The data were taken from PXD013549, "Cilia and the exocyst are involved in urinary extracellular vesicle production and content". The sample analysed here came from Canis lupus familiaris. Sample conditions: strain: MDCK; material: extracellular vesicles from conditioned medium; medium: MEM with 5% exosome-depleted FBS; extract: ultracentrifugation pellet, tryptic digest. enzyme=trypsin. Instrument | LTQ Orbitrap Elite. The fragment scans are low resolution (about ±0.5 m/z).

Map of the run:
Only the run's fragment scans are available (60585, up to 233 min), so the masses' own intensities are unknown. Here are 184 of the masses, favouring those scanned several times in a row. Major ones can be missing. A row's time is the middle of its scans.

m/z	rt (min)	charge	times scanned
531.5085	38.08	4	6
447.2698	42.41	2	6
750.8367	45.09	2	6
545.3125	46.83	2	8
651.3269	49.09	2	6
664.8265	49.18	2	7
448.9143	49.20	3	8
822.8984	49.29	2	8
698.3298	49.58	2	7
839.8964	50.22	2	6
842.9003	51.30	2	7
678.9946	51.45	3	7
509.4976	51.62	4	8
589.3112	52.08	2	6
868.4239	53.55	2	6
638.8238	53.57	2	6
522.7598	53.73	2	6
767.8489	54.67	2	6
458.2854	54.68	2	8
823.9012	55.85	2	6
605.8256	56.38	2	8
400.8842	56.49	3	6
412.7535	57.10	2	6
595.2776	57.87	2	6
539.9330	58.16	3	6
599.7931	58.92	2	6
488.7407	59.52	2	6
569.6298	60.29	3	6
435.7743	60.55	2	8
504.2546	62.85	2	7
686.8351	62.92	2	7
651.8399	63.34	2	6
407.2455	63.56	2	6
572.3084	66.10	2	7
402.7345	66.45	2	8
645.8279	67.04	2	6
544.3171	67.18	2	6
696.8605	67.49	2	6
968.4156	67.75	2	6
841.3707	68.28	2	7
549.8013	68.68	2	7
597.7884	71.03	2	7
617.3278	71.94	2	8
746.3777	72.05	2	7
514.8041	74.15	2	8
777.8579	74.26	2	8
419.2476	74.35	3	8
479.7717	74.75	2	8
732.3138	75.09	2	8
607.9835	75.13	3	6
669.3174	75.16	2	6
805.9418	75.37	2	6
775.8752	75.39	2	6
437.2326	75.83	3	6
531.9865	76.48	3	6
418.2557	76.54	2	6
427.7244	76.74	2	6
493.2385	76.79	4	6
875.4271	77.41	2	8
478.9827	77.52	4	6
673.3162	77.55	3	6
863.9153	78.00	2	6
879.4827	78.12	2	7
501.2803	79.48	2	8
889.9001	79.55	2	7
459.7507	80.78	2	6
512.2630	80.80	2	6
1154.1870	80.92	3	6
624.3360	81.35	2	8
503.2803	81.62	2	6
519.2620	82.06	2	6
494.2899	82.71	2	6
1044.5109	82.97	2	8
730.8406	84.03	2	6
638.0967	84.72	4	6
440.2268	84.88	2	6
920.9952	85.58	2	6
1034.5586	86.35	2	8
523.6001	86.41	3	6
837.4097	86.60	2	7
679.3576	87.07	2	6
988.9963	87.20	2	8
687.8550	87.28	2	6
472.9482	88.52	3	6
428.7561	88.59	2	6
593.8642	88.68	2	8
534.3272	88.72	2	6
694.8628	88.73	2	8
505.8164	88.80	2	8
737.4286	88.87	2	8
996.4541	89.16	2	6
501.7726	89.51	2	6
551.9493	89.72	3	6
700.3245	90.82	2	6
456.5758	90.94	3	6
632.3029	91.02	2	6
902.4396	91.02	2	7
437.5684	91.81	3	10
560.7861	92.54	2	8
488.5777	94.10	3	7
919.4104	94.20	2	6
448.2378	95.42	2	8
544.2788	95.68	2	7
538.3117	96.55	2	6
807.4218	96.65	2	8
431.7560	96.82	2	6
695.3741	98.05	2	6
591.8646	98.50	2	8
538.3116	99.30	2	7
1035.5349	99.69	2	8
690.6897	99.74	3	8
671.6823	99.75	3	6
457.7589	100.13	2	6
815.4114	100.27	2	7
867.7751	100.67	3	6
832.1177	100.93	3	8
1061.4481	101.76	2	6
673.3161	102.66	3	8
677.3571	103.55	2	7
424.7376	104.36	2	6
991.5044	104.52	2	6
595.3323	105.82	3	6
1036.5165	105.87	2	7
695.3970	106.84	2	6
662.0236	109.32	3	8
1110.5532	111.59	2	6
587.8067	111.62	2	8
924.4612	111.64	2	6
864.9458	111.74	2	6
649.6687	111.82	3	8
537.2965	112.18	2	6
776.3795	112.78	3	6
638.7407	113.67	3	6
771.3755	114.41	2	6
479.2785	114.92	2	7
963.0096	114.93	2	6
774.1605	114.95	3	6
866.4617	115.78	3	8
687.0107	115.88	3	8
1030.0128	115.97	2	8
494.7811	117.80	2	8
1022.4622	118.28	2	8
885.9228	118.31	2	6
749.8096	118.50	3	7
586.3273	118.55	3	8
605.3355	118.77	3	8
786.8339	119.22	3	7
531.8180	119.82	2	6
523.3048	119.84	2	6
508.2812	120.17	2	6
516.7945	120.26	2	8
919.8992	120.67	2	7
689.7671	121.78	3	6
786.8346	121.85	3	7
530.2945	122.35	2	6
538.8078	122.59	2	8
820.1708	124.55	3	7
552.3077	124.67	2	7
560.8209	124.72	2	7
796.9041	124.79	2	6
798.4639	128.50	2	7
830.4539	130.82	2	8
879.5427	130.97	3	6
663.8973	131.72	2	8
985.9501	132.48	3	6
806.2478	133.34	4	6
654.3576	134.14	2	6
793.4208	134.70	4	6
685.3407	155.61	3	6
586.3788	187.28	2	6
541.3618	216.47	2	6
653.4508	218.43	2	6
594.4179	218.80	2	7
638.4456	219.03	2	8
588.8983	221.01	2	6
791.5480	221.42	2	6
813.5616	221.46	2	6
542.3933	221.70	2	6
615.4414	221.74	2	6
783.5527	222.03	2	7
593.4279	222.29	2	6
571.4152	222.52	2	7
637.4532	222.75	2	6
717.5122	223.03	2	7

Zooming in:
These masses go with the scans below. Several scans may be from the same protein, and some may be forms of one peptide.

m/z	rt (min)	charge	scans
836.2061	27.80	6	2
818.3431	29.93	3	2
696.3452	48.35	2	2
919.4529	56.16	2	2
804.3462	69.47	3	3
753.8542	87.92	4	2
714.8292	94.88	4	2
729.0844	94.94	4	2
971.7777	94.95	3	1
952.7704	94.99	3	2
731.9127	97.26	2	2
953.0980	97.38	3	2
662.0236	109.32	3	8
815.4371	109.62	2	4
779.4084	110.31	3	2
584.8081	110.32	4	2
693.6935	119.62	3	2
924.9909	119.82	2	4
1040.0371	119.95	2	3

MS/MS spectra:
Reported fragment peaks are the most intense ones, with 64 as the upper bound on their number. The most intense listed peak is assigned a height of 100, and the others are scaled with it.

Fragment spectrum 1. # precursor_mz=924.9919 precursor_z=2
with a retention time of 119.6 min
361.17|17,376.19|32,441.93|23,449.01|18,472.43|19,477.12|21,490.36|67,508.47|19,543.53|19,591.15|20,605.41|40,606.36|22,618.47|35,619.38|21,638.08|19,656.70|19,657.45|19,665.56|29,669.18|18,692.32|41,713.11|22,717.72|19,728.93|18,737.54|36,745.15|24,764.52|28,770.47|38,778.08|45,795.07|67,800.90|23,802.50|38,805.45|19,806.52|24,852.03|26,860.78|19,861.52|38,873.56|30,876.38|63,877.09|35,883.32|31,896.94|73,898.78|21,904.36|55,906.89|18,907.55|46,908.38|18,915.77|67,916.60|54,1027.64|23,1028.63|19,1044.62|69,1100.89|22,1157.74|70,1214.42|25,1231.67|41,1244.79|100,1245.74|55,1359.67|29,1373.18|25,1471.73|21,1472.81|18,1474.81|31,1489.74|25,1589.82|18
Peptide candidates:
1. PYDTQSLQNALKETLK | secure, 99%
Protein: Epithelial cell adhesion molecule (A0A8C0SCE1)
Explained peaks:
y3	361.17
b3	376.19
y4-H2O	472.43
b4	477.12
y4	490.36
b5	605.41
y5	618.47
b6	692.32
y13^2	737.54
b13^2	745.15
y14^2	795.07
y7	802.50
b7	805.45
b15^2	852.03
y15^2	876.38
p-H2O^2	915.77
y8	916.60
y9-NH3	1027.64
y9	1044.62
y10	1157.74
b11	1231.67
y11	1244.79
y11+i	1245.74
b12	1359.67
b13-NH3	1471.73
b13-NH3+i	1472.81
b14	1589.82

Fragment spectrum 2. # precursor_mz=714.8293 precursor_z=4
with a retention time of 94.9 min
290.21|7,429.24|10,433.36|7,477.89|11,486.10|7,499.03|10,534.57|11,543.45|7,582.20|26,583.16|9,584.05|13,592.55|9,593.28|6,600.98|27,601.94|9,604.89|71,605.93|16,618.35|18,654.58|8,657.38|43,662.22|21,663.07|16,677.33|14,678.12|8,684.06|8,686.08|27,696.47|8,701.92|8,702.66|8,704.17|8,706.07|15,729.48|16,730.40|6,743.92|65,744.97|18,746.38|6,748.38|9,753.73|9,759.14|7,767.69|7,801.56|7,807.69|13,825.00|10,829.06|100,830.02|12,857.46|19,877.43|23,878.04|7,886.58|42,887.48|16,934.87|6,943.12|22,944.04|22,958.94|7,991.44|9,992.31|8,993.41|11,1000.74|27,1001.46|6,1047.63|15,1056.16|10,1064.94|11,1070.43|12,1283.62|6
Peptide candidates:
1. ARPEGAFQNNDGLYDPDC(cam)DEKGLFK | secure, 99%
Protein: Epithelial cell adhesion molecule (A0A8C0SCE1)
Explained peaks:
b8^2	429.24
y8^2	499.03
b10^2	543.45
b6	582.20
b6+i	583.16
y5	592.55
b11^2	600.98
y10^2	604.89
b13^2	686.08
b7	729.48
b7+i	730.40
y12^2	743.92
b14^2	767.69
b15^2	825.00
y14^2	829.06
b8	857.46
y23^3 or y15-H2O^2	877.43
y15^2	886.58
y17^2	1000.74
y18^2	1064.94

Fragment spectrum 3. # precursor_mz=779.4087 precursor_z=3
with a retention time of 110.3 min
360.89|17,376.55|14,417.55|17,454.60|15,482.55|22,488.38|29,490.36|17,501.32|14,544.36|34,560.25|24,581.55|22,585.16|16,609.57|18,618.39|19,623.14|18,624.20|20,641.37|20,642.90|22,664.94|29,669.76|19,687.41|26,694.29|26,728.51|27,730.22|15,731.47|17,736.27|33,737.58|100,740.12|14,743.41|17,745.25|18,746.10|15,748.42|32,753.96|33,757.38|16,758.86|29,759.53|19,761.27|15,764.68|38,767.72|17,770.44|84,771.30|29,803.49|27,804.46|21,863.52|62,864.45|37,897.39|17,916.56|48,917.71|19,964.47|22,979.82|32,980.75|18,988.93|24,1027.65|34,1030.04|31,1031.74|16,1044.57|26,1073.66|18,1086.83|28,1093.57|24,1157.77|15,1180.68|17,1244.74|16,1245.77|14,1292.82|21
Compared with scan 1, the neutral mass is about 487.24 Da heavier. Shared peaks include scan 1's y4, y5, y8, y9, y10, y11 and y13^2. Shifted by that mass, divided by the ion's charge: that scan's b3 to 863.52 (b7 here), b4 to 964.47 (b8 here), b7 to 1292.82 (b11 here), b13^2 to 988.93 (b17^2 here).
Peptide candidates:
1. TRETPYDTQSLQNALKETLK | secure, 99%
Protein: Epithelial cell adhesion molecule (A0A8C0SCE1)
Explained peaks:
b4	488.38
y4	490.36
b10-H2O^2	581.55
y5	618.39
y11^2	623.14
y6	731.47
y13^2	737.58
b6	748.42
b14^2	803.49
b7	863.52
b7+i	864.45
y8	916.56
y8+i	917.71
b8	964.47
b17-H2O^2	979.82
b17^2	988.93
y9-NH3	1027.65
b18-H2O^2	1030.04
y9	1044.57
b19-H2O^2	1086.83
y10	1157.77
y11	1244.74
y11+i	1245.77
b11	1292.82

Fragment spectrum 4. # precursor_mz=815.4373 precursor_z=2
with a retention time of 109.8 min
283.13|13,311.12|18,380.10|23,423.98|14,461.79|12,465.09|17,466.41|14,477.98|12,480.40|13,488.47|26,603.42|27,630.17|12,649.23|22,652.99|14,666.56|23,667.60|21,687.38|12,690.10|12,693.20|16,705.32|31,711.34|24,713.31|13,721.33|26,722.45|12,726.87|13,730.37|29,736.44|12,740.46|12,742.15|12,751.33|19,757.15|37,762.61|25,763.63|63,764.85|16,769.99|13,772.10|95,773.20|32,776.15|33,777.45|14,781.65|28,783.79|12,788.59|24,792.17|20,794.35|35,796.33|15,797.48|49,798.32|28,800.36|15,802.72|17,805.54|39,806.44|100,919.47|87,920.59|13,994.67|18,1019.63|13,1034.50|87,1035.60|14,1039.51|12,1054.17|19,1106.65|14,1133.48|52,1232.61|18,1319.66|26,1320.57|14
Peptide candidates:
1. PNVSVVDLTC(cam)RLEK | secure, 99%
Protein: Glyceraldehyde-3-phosphate dehydrogenase (GAPDH, Q28259)
Explained peaks:
a3	283.13
b3	311.12
b4-H2O	380.10
y5	705.32
b7	711.34
y7	919.47
y7+i	920.59
y8	1034.50
y8+i	1035.60
y9	1133.48
y10	1232.61
y11	1319.66
y11+i	1320.57

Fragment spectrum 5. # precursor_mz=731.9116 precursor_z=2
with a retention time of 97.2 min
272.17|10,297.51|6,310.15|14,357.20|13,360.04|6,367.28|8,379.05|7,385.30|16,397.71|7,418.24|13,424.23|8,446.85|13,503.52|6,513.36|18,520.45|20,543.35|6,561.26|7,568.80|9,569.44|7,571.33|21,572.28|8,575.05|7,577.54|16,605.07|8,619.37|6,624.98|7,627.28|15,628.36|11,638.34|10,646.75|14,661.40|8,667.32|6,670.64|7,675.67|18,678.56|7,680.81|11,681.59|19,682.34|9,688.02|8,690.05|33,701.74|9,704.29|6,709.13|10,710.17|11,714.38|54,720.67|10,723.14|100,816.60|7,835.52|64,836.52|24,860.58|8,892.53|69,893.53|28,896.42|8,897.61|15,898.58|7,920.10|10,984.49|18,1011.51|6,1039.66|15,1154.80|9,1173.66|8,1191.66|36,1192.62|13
Peptide candidates:
1. (pyro)-QVVNFGPGPAKLPR | secure, 99%
Protein: Phosphoserine aminotransferase (PSAT1, A0A8P0S7H0)
Explained peaks:
y2	272.17
b3	310.15
y3-H2O	367.28
y3	385.30
y8^2	418.24
b4	424.23
y9^2	446.85
y4	513.36
y10^2	520.45
a5	543.35
b5	571.33
b5+i	572.28
y11^2	577.54
b6	628.36
y6	681.59
p-H2O^2	723.14
y8	835.52
y8+i	836.52
y9	892.53
y9+i	893.53
y10	1039.66
b12-H2O	1173.66
b12	1191.66
b12+i	1192.62

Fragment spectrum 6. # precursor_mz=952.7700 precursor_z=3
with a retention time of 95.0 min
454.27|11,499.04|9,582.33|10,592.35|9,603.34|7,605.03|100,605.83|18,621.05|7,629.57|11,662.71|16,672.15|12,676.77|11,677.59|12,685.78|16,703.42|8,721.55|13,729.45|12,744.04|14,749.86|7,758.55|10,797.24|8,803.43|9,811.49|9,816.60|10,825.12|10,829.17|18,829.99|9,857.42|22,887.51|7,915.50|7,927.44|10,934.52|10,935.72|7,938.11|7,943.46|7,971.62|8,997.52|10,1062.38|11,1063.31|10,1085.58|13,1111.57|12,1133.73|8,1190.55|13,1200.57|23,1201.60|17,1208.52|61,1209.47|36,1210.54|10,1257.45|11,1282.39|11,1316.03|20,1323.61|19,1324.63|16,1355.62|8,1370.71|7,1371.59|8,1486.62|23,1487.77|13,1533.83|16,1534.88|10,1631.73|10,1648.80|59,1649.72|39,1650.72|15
The same neutral mass as scan 2, in a different charge state and at about the same time. Shared peaks include scan 2's b8, b13^2, b15^2, y5, y8^2, y10^2, y12^2 and y14^2.
Peptide candidates:
1. ARPEGAFQNNDGLYDPDC(cam)DEKGLFK | secure, 99%
Protein: Epithelial cell adhesion molecule (A0A8C0SCE1)
Explained peaks:
b4	454.27
y8^2	499.04
b6	582.33
y5	592.35
y10^2	605.03
b12^2 or y16^3	629.57
b13^2	685.78
y6-H2O	703.42
y6	721.55
b7	729.45
y12^2	744.04
b14-H2O^2	758.55
b15^2	825.12
y14^2	829.17
b8	857.42
y16-H2O^2	934.52
y16^2	943.46
b9	971.62
b10	1085.58
y9	1111.57
y10-H2O	1190.55
b11	1200.57
b11+i	1201.60
y10	1208.52
y10+i	1209.47
b23^2	1282.39
y11	1323.61
y11+i	1324.63
b24^2	1355.62
b13	1370.71
b13+i	1371.59
y12	1486.62
y12+i	1487.77
b14	1533.83
b14+i	1534.88
b15-NH3	1631.73
b15	1648.80
b15+i	1649.72

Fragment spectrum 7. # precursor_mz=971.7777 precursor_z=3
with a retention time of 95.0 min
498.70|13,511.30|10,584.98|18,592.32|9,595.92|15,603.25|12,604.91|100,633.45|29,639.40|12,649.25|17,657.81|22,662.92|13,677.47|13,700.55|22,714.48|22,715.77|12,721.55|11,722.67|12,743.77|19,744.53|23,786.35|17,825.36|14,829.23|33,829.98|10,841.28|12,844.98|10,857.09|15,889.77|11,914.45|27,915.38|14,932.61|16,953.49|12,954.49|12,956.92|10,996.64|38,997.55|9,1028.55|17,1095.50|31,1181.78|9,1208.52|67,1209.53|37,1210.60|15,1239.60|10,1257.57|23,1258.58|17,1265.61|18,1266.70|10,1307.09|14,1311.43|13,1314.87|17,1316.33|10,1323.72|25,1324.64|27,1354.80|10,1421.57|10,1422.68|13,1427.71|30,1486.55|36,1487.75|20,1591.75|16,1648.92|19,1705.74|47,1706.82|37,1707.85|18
Compared with scan 6, the neutral mass is about 57.02 Da heavier. The peaks in common include that scan's y6, y8^2, y10, y10^2, y11, y12, y12^2 and y14^2. Shifted by that mass: that scan's b4 to 511.30, b6 to 639.40, b7 to 786.35, b8 to 914.45, b9 to 1028.55.
Peptide candidates:
1. (cam)-ARPEGAFQNNDGLYDPDC(cam)DEKGLFK | favoured, 65%
2. something unlisted | outside chance, 35%
Protein: Epithelial cell adhesion molecule (A0A8C0SCE1), if the peptide is right
Explained peaks:
y8^2	498.70
b4	511.30
y5	592.32
y10^2	604.91
b6	639.40
b12^2	657.81
b13^2	714.48
y6	721.55
y12^2	743.77
b7	786.35
y14^2	829.23
b8	914.45
b8+i	915.38
y8	996.64
y8+i	997.55
b9	1028.55
y10	1208.52
y10+i	1209.53
b11-H2O	1239.60
b11	1257.57
b11+i	1258.58
y11	1323.72
b13	1427.71
y12	1486.55
b15	1705.74
b15+i	1706.82

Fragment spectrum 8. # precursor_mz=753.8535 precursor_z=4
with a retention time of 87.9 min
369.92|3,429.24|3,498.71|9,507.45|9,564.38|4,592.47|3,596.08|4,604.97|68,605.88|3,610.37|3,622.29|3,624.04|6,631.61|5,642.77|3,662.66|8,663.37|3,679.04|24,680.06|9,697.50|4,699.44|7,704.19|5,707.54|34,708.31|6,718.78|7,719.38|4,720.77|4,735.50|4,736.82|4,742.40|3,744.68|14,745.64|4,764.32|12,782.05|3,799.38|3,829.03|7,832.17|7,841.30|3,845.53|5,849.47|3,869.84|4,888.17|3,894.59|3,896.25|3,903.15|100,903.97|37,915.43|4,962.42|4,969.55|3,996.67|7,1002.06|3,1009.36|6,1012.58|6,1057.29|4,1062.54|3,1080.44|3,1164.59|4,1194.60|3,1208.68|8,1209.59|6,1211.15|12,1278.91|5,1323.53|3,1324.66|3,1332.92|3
Compared with scan 6, this peptide measures about 156.10 Da heavier. Recurring here: that scan's y8^2, y10, y10^2, y11 and y14^2. Moved by the same mass, divided by the ion's charge: that scan's b4 to 610.37 (b5 here), b13^2 to 764.32 (b14^2 here), b15^2 to 903.15 (b16^2 here).
Peptide candidates:
1. RARPEGAFQNNDGLYDPDC(cam)DEKGLFK | probable, 90%
Protein: Epithelial cell adhesion molecule (A0A8C0SCE1)
Explained peaks:
y8^2	498.71
b9^2	507.45
y10^2	604.97
b5	610.37
b12^2	679.04
b13^2	707.54
b14^2	764.32
y14^2	829.03
b15^2	845.53
b16^2	903.15
y10	1208.68
y10+i	1209.59
b21^2	1211.15
y11	1323.53
y11+i	1324.66

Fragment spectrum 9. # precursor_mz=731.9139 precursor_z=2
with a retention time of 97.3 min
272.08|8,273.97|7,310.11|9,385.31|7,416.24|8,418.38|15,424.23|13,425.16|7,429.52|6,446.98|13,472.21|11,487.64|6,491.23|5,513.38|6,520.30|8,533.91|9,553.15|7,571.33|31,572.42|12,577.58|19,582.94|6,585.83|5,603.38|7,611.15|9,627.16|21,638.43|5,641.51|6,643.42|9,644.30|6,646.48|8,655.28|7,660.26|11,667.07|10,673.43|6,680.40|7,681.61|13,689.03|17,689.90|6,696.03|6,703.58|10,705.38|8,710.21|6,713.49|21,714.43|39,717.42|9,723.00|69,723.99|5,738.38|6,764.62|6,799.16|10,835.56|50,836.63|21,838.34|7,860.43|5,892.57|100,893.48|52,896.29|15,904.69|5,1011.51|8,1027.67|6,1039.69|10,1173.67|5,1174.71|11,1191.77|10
Same precursor as scan 5 and at about the same time. Recurring here: that scan's y6, y8, y8^2, y9, y9^2, y10, y10^2 and y11^2.
Peptide candidates:
1. (pyro)-QVVNFGPGPAKLPR | secure, 99%
Protein: Phosphoserine aminotransferase (PSAT1, A0A8P0S7H0)
Explained peaks:
y2	272.08
b3	310.11
y3	385.31
y8^2	418.38
b4	424.23
y9^2	446.98
y4	513.38
y10^2	520.30
b5	571.33
b5+i	572.42
y11^2	577.58
y12^2	627.16
y6	681.61
p-H2O^2	723.00
y7	738.38
y8	835.56
y8+i	836.63
y9	892.57
y9+i	893.48
y10	1039.69
b12-H2O	1173.67
b12-NH3	1174.71
b12	1191.77

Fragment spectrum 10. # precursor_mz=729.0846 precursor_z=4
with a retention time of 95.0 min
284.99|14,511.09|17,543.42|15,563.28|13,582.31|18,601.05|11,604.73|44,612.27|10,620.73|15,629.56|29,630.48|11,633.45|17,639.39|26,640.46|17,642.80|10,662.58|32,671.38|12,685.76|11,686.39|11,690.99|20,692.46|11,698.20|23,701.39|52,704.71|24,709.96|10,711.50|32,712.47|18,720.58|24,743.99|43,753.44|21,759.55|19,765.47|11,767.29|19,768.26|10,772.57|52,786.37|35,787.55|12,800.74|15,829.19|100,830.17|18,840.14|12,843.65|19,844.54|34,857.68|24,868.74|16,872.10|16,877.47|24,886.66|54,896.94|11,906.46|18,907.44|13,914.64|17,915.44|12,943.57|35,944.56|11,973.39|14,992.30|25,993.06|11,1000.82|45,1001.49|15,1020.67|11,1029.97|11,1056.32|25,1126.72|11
Peptide candidates: unidentified

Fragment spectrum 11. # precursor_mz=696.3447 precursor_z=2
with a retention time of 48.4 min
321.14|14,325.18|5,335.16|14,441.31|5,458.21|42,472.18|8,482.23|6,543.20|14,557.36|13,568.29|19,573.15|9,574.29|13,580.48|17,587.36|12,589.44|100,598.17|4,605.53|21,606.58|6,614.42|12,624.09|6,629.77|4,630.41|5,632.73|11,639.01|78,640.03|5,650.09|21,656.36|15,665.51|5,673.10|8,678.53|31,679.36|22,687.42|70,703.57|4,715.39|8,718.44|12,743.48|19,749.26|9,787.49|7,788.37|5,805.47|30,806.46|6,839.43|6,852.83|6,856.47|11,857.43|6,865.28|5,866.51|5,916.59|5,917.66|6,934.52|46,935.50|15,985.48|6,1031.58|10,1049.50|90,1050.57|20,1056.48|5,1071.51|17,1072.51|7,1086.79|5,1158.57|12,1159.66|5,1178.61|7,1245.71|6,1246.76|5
Peptide candidates:
1. DVKDESLFHSSK | secure, 99%
Protein: Epithelial cell adhesion molecule (A0A8C0SCE1)
Explained peaks:
y3	321.14
b3-H2O	325.18
b4 or y4	458.21
b5 or y5-H2O	587.36
y10^2	589.44
y11^2	639.01
b6-H2O	656.36
p-H2O^2	687.42
y6	718.44
y7	805.47
y7+i	806.46
y8	934.52
y8+i	935.50
y9-H2O	1031.58
y9	1049.50
y9+i	1050.57
b9	1071.51
b9+i	1072.51
b10	1158.57
b11	1245.71
b11+i	1246.76

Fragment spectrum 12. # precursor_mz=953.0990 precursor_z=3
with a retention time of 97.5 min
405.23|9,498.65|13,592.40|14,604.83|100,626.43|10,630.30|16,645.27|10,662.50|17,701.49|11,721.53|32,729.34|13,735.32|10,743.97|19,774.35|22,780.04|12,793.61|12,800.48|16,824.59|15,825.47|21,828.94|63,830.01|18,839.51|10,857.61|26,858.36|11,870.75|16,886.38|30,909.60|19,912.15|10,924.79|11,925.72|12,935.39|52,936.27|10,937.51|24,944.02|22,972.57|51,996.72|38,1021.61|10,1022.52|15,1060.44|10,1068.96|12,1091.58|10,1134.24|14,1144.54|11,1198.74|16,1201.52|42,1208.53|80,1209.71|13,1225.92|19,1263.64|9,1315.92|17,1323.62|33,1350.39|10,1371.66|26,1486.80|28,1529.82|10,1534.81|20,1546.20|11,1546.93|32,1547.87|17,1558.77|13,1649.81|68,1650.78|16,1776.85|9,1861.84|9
Compared with scan 6, the neutral mass is about 0.99 Da heavier. Recurring here: scan 6's y5, y6, y10, y10^2, y11, y12, y12^2 and y14^2.
Peptide candidates:
1. ARPEGAFQNN(deam)DGLYDPDC(cam)DEKGLFK | uncertain, 60%
2. ARPEGAFQN(deam)NDGLYDPDC(cam)DEKGLFK | outside chance, 35%
3. ARPEGAFQ(deam)NNDGLYDPDC(cam)DEKGLFK | outside chance, 5%
Same sequence; the site is what is uncertain.
Protein: Epithelial cell adhesion molecule (A0A8C0SCE1)
Explained peaks for the first candidate:
y5	592.40
y10^2	604.83
y11^2	662.50
a7	701.49
y6	721.53
b7	729.34
y12^2	743.97
y13^2	800.48
b15^2	825.47
y14^2	828.94
b8	857.61
y15^2	886.38
y16^2	944.02
y8	996.72
b19^2	1068.96
b11	1201.52
y10	1208.53
y10+i	1209.71
b22^2	1225.92
y23^2	1315.92
y11	1323.62
b13	1371.66
y12	1486.80
b14	1534.81
b15	1649.81
b15+i	1650.78
b17	1861.84

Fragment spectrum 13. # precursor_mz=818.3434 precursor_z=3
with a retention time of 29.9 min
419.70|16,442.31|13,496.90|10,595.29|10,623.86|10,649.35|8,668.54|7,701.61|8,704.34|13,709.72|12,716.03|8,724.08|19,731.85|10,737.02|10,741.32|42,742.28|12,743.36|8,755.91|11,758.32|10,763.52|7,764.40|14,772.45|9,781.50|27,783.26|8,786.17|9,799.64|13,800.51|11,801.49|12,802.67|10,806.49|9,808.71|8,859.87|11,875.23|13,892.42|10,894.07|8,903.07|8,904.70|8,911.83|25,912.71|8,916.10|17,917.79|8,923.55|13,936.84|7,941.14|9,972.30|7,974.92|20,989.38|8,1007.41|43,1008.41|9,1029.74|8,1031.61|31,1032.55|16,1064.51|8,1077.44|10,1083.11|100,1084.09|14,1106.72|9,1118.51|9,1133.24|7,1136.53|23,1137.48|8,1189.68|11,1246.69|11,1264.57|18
Peptide candidates:
1. IKQSC(cam)EEENAGAEDQDGDGEGSK | secure, 99%
Protein: CD276 antigen (CD276, A0A8I3PUN9)
Explained peaks:
b10^2 or y12-H2O^2	595.29
b11^2 or y13-H2O^2	623.86
y7	649.35
y14^2	668.54
b13^2	724.08
y8	764.40
b14-H2O^2	772.45
y9	892.42
b16-H2O^2	894.07
b16^2	903.07
y10	1007.41
y10+i	1008.41
y21^2	1106.72
b9	1118.51
y11	1136.53
y11+i	1137.48
b10	1189.68
b11	1246.69
y13	1264.57

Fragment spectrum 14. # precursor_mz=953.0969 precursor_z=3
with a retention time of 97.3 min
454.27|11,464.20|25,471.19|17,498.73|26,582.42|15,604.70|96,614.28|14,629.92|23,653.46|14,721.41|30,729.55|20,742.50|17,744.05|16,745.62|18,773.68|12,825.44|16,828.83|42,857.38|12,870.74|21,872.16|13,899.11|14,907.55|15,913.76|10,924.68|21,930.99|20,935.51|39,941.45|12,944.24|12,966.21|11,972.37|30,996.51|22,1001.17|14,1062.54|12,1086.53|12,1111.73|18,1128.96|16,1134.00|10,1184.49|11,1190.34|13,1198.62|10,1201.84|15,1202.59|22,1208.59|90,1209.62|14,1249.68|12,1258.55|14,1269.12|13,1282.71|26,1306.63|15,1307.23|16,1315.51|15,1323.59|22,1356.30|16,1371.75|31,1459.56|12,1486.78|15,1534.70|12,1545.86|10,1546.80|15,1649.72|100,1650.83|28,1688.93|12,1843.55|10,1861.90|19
Relative to scan 6, this peptide measures about 0.98 Da heavier. Recurring here: that scan's y8^2, y9, y10, y10^2, y11, y12, y12^2 and y14^2.
Peptide candidates:
1. ARPEGAFQN(deam)NDGLYDPDC(cam)DEKGLFK | favoured, 70%
2. ARPEGAFQNN(deam)DGLYDPDC(cam)DEKGLFK | outside chance, 30%
Same sequence; the site is what is uncertain.
Protein: Epithelial cell adhesion molecule (A0A8C0SCE1)
Explained peaks for the first candidate:
b4	454.27
y4	464.20
y8^2	498.73
b6	582.42
y10^2	604.70
b12^2	629.92
y6	721.41
b7	729.55
y12^2	744.05
b15^2	825.44
y14^2	828.83
b8	857.38
b9	972.37
y8	996.51
y17^2	1001.17
b10	1086.53
y9	1111.73
b11-NH3	1184.49
y21^2	1202.59
y10	1208.59
y10+i	1209.62
b12	1258.55
b23^2	1282.71
y11-NH3 or y23-H2O^2	1306.63
y23^2	1315.51
y11	1323.59
b24^2	1356.30
b13	1371.75
y12	1486.78
b14	1534.70
b15	1649.72
b15+i	1650.83
b17	1861.90

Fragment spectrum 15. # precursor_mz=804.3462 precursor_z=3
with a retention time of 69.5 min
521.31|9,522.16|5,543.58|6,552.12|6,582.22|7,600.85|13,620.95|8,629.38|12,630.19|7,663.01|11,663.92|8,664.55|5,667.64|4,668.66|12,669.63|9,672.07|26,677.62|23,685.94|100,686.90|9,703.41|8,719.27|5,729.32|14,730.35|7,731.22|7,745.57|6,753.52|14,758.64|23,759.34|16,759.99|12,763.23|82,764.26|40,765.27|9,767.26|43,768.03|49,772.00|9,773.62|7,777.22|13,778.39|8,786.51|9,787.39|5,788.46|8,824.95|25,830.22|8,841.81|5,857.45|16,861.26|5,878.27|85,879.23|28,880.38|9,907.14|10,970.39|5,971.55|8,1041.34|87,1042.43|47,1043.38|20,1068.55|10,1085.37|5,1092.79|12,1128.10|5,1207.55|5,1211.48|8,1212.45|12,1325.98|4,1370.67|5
Compared with scan 2, this peptide measures about 445.27 Da lighter. Shared peaks include that scan's b6, b7, b8, b11^2, b13^2, b14^2 and b15^2. Moved by the same mass, divided by the ion's charge: that scan's y12^2 to 521.31 (y8^2 here), y18^2 to 841.81 (y14^2 here).
Peptide candidates:
1. ARPEGAFQNNDGLYDPDC(cam)DEK | secure, 99%
Protein: Epithelial cell adhesion molecule (A0A8C0SCE1)
Explained peaks:
y8^2	521.31
b6	582.22
b11^2	600.85
b12^2	629.38
b13^2	685.94
b7	729.32
b7+i	730.35
y6	763.23
y6+i	764.26
b14^2	767.26
b15^2	824.95
y14^2	841.81
b8	857.45
y7-NH3	861.26
y7	878.27
y7+i	879.23
y17-H2O^2	970.39
b9	971.55
y8	1041.34
y8+i	1042.43
b19^2	1068.55
b10	1085.37
y19^2	1092.79
y10	1211.48
b13	1370.67

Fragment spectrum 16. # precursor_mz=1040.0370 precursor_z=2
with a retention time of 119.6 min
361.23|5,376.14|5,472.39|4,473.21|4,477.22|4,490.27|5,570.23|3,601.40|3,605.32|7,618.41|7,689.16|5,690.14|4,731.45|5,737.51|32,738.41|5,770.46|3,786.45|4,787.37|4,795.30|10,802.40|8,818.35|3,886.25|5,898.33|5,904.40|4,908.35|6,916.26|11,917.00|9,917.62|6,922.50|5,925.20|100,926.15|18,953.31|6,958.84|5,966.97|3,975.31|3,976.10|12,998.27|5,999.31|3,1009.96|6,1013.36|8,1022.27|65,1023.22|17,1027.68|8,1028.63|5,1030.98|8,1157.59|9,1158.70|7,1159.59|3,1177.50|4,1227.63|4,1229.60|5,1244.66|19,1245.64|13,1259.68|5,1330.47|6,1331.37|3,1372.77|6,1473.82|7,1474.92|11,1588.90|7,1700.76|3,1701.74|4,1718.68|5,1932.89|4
Compared with scan 1, this peptide measures about 230.09 Da heavier. The peaks in common include that scan's y3, y4, y5, y7, y10, y11 and y13^2. Moved by the same mass: scan 1's b6 to 922.50 (b8 here).
Peptide candidates:
1. ETPYDTQSLQNALKETLK | secure, 99%
Protein: Epithelial cell adhesion molecule (A0A8C0SCE1)
Explained peaks:
y3	361.23
y4-H2O	472.39
y4	490.27
y5-NH3	601.40
y5	618.41
b6-H2O	689.16
y6	731.45
y13^2	737.51
y14^2 or b14^2	795.30
y7	802.40
b7-NH3	818.35
b8-H2O	904.40
y8 or y16-H2O^2	916.26
b8	922.50
y16^2	925.20
y9-NH3	1027.68
y9-NH3+i	1028.63
p-H2O^2	1030.98
y10	1157.59
y10+i	1158.70
y11-NH3	1227.63
y11	1244.66
y11+i	1245.64
b11-H2O	1259.68
b12-H2O	1330.47
b12-H2O+i	1331.37
y12	1372.77
y13	1473.82
y14	1588.90
b15-H2O	1700.76
b15	1718.68

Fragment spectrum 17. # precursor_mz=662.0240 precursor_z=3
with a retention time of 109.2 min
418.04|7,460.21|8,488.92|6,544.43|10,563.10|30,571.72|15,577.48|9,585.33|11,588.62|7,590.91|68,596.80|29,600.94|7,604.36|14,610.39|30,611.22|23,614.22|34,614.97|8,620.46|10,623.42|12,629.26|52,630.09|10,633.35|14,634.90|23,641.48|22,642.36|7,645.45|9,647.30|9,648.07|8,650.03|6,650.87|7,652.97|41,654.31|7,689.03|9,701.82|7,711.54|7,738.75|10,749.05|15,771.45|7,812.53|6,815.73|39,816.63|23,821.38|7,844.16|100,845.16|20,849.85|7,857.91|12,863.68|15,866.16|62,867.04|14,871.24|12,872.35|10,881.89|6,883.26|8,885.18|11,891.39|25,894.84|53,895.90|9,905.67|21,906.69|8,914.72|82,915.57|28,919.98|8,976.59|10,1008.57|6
Peptide candidates:
1. VPTPNVSVVDLTC(cam)RLE(cam)K | uncertain, 40%
2. VPTPNVSVVDLTC(cam)RLEK(cam) | outside chance, 10%
3. something unlisted | uncertain, 50%
Same sequence; the site is what is uncertain.
Protein: Glyceraldehyde-3-phosphate dehydrogenase (GAPDH, Q28259), if the peptide is right
Explained peaks for the first candidate:
y7^2	488.92
y4-NH3	585.33
y16^3	629.26
y10^2	645.45
y11^2	689.03
y12^2	738.75
y14^2	844.16
y15^2	894.84
y7	976.59
b10	1008.57

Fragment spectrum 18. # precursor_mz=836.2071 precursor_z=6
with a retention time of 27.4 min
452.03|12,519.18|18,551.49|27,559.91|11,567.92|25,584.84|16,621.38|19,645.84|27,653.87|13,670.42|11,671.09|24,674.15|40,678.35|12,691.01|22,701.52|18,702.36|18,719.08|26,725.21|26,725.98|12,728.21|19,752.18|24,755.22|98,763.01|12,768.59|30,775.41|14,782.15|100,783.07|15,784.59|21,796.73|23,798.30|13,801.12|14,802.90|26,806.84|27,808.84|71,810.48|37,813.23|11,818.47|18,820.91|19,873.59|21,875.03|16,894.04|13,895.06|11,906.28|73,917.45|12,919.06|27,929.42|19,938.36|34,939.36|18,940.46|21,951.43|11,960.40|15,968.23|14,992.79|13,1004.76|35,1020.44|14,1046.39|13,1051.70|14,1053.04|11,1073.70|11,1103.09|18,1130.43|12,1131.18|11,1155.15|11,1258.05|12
Peptide candidates: no peptide assigned

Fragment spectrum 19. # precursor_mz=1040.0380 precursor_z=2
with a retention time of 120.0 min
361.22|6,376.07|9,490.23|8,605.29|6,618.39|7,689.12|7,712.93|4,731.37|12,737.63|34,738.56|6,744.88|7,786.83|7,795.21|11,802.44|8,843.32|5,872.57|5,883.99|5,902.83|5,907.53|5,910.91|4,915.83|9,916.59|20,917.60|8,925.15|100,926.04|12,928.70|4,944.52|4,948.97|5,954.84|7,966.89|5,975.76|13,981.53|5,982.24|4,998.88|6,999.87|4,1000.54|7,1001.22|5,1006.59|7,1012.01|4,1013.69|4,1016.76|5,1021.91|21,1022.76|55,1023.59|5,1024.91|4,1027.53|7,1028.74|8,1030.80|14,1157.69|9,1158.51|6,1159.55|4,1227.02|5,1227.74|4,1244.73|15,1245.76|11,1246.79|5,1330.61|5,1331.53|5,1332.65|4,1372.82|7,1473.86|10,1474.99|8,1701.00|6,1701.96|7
The same precursor as scan 16 and at about the same time. Recurring here: scan 16's y6, y7, y10, y11, y12, y13, y13^2 and y16^2.
Peptide candidates:
1. ETPYDTQSLQNALKETLK | secure, 99%
Protein: Epithelial cell adhesion molecule (A0A8C0SCE1)
Explained peaks:
y3	361.22
y4	490.23
y5	618.39
y6	731.37
y13^2	737.63
y14^2	795.21
y7	802.44
y8	916.59
y8+i	917.60
y16^2	925.15
y17^2	975.76
y9-NH3	1027.53
p-H2O^2	1030.80
y10	1157.69
y10+i	1158.51
y11-NH3	1227.74
y11	1244.73
y11+i	1245.76
b12-H2O	1330.61
b12-NH3	1331.53
b12-NH3+i	1332.65
y12	1372.82
y13	1473.86
y13+i	1474.99

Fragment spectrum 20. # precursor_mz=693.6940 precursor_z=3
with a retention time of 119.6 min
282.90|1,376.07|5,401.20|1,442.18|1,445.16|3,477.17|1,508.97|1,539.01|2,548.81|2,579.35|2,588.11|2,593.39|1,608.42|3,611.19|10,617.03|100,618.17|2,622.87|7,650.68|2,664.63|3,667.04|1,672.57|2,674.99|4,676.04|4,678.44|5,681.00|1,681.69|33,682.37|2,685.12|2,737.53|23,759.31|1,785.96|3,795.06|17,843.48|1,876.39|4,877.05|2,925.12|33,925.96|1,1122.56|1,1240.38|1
The same neutral mass as scan 19, in a different charge state and at about the same time. Shared peaks include that scan's y13^2, y14^2 and y16^2.
Peptide candidates:
1. ETPYDTQSLQNALKETLK | probable, 90%
Protein: Epithelial cell adhesion molecule (A0A8C0SCE1)
Explained peaks:
y10^2	579.35
y16-H2O^3	611.19
y16^3	617.03
y11^2	622.87
y17^3	650.68
b12^2	674.99
y13^2	737.53
y14-H2O^2	785.96
y14^2	795.06
y15^2	876.39
y16^2	925.12

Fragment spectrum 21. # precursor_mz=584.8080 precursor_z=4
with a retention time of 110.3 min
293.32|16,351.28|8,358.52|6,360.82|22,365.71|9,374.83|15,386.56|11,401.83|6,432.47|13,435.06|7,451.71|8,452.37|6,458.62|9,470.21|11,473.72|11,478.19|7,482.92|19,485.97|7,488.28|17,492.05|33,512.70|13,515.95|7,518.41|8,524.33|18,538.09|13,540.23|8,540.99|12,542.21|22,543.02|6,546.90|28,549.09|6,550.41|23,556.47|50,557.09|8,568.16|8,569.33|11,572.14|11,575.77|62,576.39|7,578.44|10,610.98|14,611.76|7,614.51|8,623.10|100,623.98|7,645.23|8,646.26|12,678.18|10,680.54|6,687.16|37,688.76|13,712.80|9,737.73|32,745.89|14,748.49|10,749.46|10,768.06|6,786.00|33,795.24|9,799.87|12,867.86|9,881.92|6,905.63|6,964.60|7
Same neutral mass as scan 3, in a different charge state and at about the same time. The peaks in common include that scan's b4, b6, b8, y11^2 and y13^2.
Peptide candidates:
1. TRETPYDTQSLQNALKETLK | secure, 99%
Protein: Epithelial cell adhesion molecule (A0A8C0SCE1)
Explained peaks:
b5^2	293.32
b6^2	374.83
y7^2	401.83
b7^2	432.47
b4-H2O	470.21
b8^2	482.92
b4	488.28
y13^3	492.05
b9^2	546.90
y11^2	623.10
y12^2	687.16
y13^2	737.73
y19^3	745.89
b6	748.49
b13^2	768.06
y14-H2O^2	786.00
y14^2	795.24
b8	964.60

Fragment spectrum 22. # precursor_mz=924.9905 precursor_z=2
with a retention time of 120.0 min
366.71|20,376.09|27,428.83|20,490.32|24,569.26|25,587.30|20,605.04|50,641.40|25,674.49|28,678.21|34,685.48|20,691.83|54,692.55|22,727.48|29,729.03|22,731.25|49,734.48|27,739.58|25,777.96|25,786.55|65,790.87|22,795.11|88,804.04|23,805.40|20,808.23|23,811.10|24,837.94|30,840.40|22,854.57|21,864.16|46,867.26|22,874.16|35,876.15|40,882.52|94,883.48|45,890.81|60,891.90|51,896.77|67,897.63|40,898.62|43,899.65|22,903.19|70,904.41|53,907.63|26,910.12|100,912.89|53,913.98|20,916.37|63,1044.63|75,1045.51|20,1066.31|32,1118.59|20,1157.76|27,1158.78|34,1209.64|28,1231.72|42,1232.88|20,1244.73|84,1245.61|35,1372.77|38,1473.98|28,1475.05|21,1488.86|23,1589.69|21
The same precursor as scan 1 and at about the same time. Recurring here: scan 1's b7, b11, b14, y4, y9, y10, y11 and y14^2.
Peptide candidates:
1. PYDTQSLQNALKETLK | secure, 99%
Protein: Epithelial cell adhesion molecule (A0A8C0SCE1)
Explained peaks:
b3	376.09
y4	490.32
b5-H2O	587.30
b5	605.04
y6	731.25
y14^2	795.11
b7	805.40
y9	1044.63
y9+i	1045.51
b10	1118.59
y10	1157.76
b11	1231.72
b11+i	1232.88
y11	1244.73
y11+i	1245.61
y12	1372.77
y13	1473.98
y13+i	1475.05
b13	1488.86
b14	1589.69

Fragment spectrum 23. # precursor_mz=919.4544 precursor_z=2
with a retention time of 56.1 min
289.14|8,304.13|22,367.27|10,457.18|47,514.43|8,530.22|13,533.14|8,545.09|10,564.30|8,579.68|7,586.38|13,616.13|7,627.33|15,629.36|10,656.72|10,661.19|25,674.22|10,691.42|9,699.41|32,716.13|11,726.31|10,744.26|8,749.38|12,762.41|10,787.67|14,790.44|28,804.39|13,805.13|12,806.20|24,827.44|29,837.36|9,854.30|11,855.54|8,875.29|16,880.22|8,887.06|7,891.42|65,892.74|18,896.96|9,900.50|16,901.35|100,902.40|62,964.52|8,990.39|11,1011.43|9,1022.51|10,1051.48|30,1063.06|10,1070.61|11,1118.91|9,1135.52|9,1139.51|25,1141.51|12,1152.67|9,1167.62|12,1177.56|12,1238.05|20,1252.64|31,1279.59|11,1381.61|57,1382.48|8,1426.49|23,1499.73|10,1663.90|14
Peptide candidates:
1. INLANC(cam)TSHQIEPANR | secure, 99%
Protein: Anillin (ANLN, A0A8C0MBQ2)
Explained peaks:
y2	289.14
y4	457.18
y5	586.38
y11^2	656.72
b12^2	691.42
y6	699.41
y13^2	749.38
y7	827.44
y8	964.52
b9	1011.43
y9	1051.48
y10-NH3	1135.52
b10	1139.51
y10	1152.67
b11	1252.64
b12	1381.61
b12+i	1382.48
b15	1663.90

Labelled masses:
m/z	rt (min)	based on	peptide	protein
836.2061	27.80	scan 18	not assigned	-
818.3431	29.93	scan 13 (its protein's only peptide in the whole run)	IKQSC(cam)EEENAGAEDQDGDGEGSK	CD276 (rests on one peptide)
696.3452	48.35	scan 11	DVKDESLFHSSK	Epithelial cell adhesion molecule (A0A8C0SCE1)
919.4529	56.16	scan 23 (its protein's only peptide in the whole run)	INLANC(cam)TSHQIEPANR	ANLN (rests on one peptide)
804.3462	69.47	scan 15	ARPEGAFQNNDGLYDPDC(cam)DEK	Epithelial cell adhesion molecule (A0A8C0SCE1)
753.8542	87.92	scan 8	RARPEGAFQNNDGLYDPDC(cam)DEKGLFK	Epithelial cell adhesion molecule (A0A8C0SCE1)
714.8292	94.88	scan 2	ARPEGAFQNNDGLYDPDC(cam)DEKGLFK	Epithelial cell adhesion molecule (A0A8C0SCE1)
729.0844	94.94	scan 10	not assigned	-
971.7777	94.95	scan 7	(cam)-ARPEGAFQNNDGLYDPDC(cam)DEKGLFK (uncertain)	Epithelial cell adhesion molecule (A0A8C0SCE1), if the peptide is right
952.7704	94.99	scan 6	ARPEGAFQNNDGLYDPDC(cam)DEKGLFK	Epithelial cell adhesion molecule (A0A8C0SCE1)
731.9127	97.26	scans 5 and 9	(pyro)-QVVNFGPGPAKLPR	PSAT1
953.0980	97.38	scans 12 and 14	ARPEGAFQN(deam)NDGLYDPDC(cam)DEKGLFK (site uncertain)	Epithelial cell adhesion molecule (A0A8C0SCE1)
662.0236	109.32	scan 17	VPTPNVSVVDLTC(cam)RLE(cam)K (only a guess)	GAPDH, if the peptide is right
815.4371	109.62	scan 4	PNVSVVDLTC(cam)RLEK	GAPDH
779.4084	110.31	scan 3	TRETPYDTQSLQNALKETLK	Epithelial cell adhesion molecule (A0A8C0SCE1)
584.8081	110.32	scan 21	TRETPYDTQSLQNALKETLK	Epithelial cell adhesion molecule (A0A8C0SCE1)
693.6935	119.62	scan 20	ETPYDTQSLQNALKETLK	Epithelial cell adhesion molecule (A0A8C0SCE1)
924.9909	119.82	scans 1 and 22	PYDTQSLQNALKETLK	Epithelial cell adhesion molecule (A0A8C0SCE1)
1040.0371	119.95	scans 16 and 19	ETPYDTQSLQNALKETLK	Epithelial cell adhesion molecule (A0A8C0SCE1)

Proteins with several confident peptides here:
- Scans 1, 2, 3, 6, 8, 11, 12, 14, 15, 16, 19, 20, 21 and 22: 7 peptides of Epithelial cell adhesion molecule (A0A8C0SCE1). These scans cover residues 307-332, 378-397 and 445-456 of its 540 residues. Scan 7 may belong here too.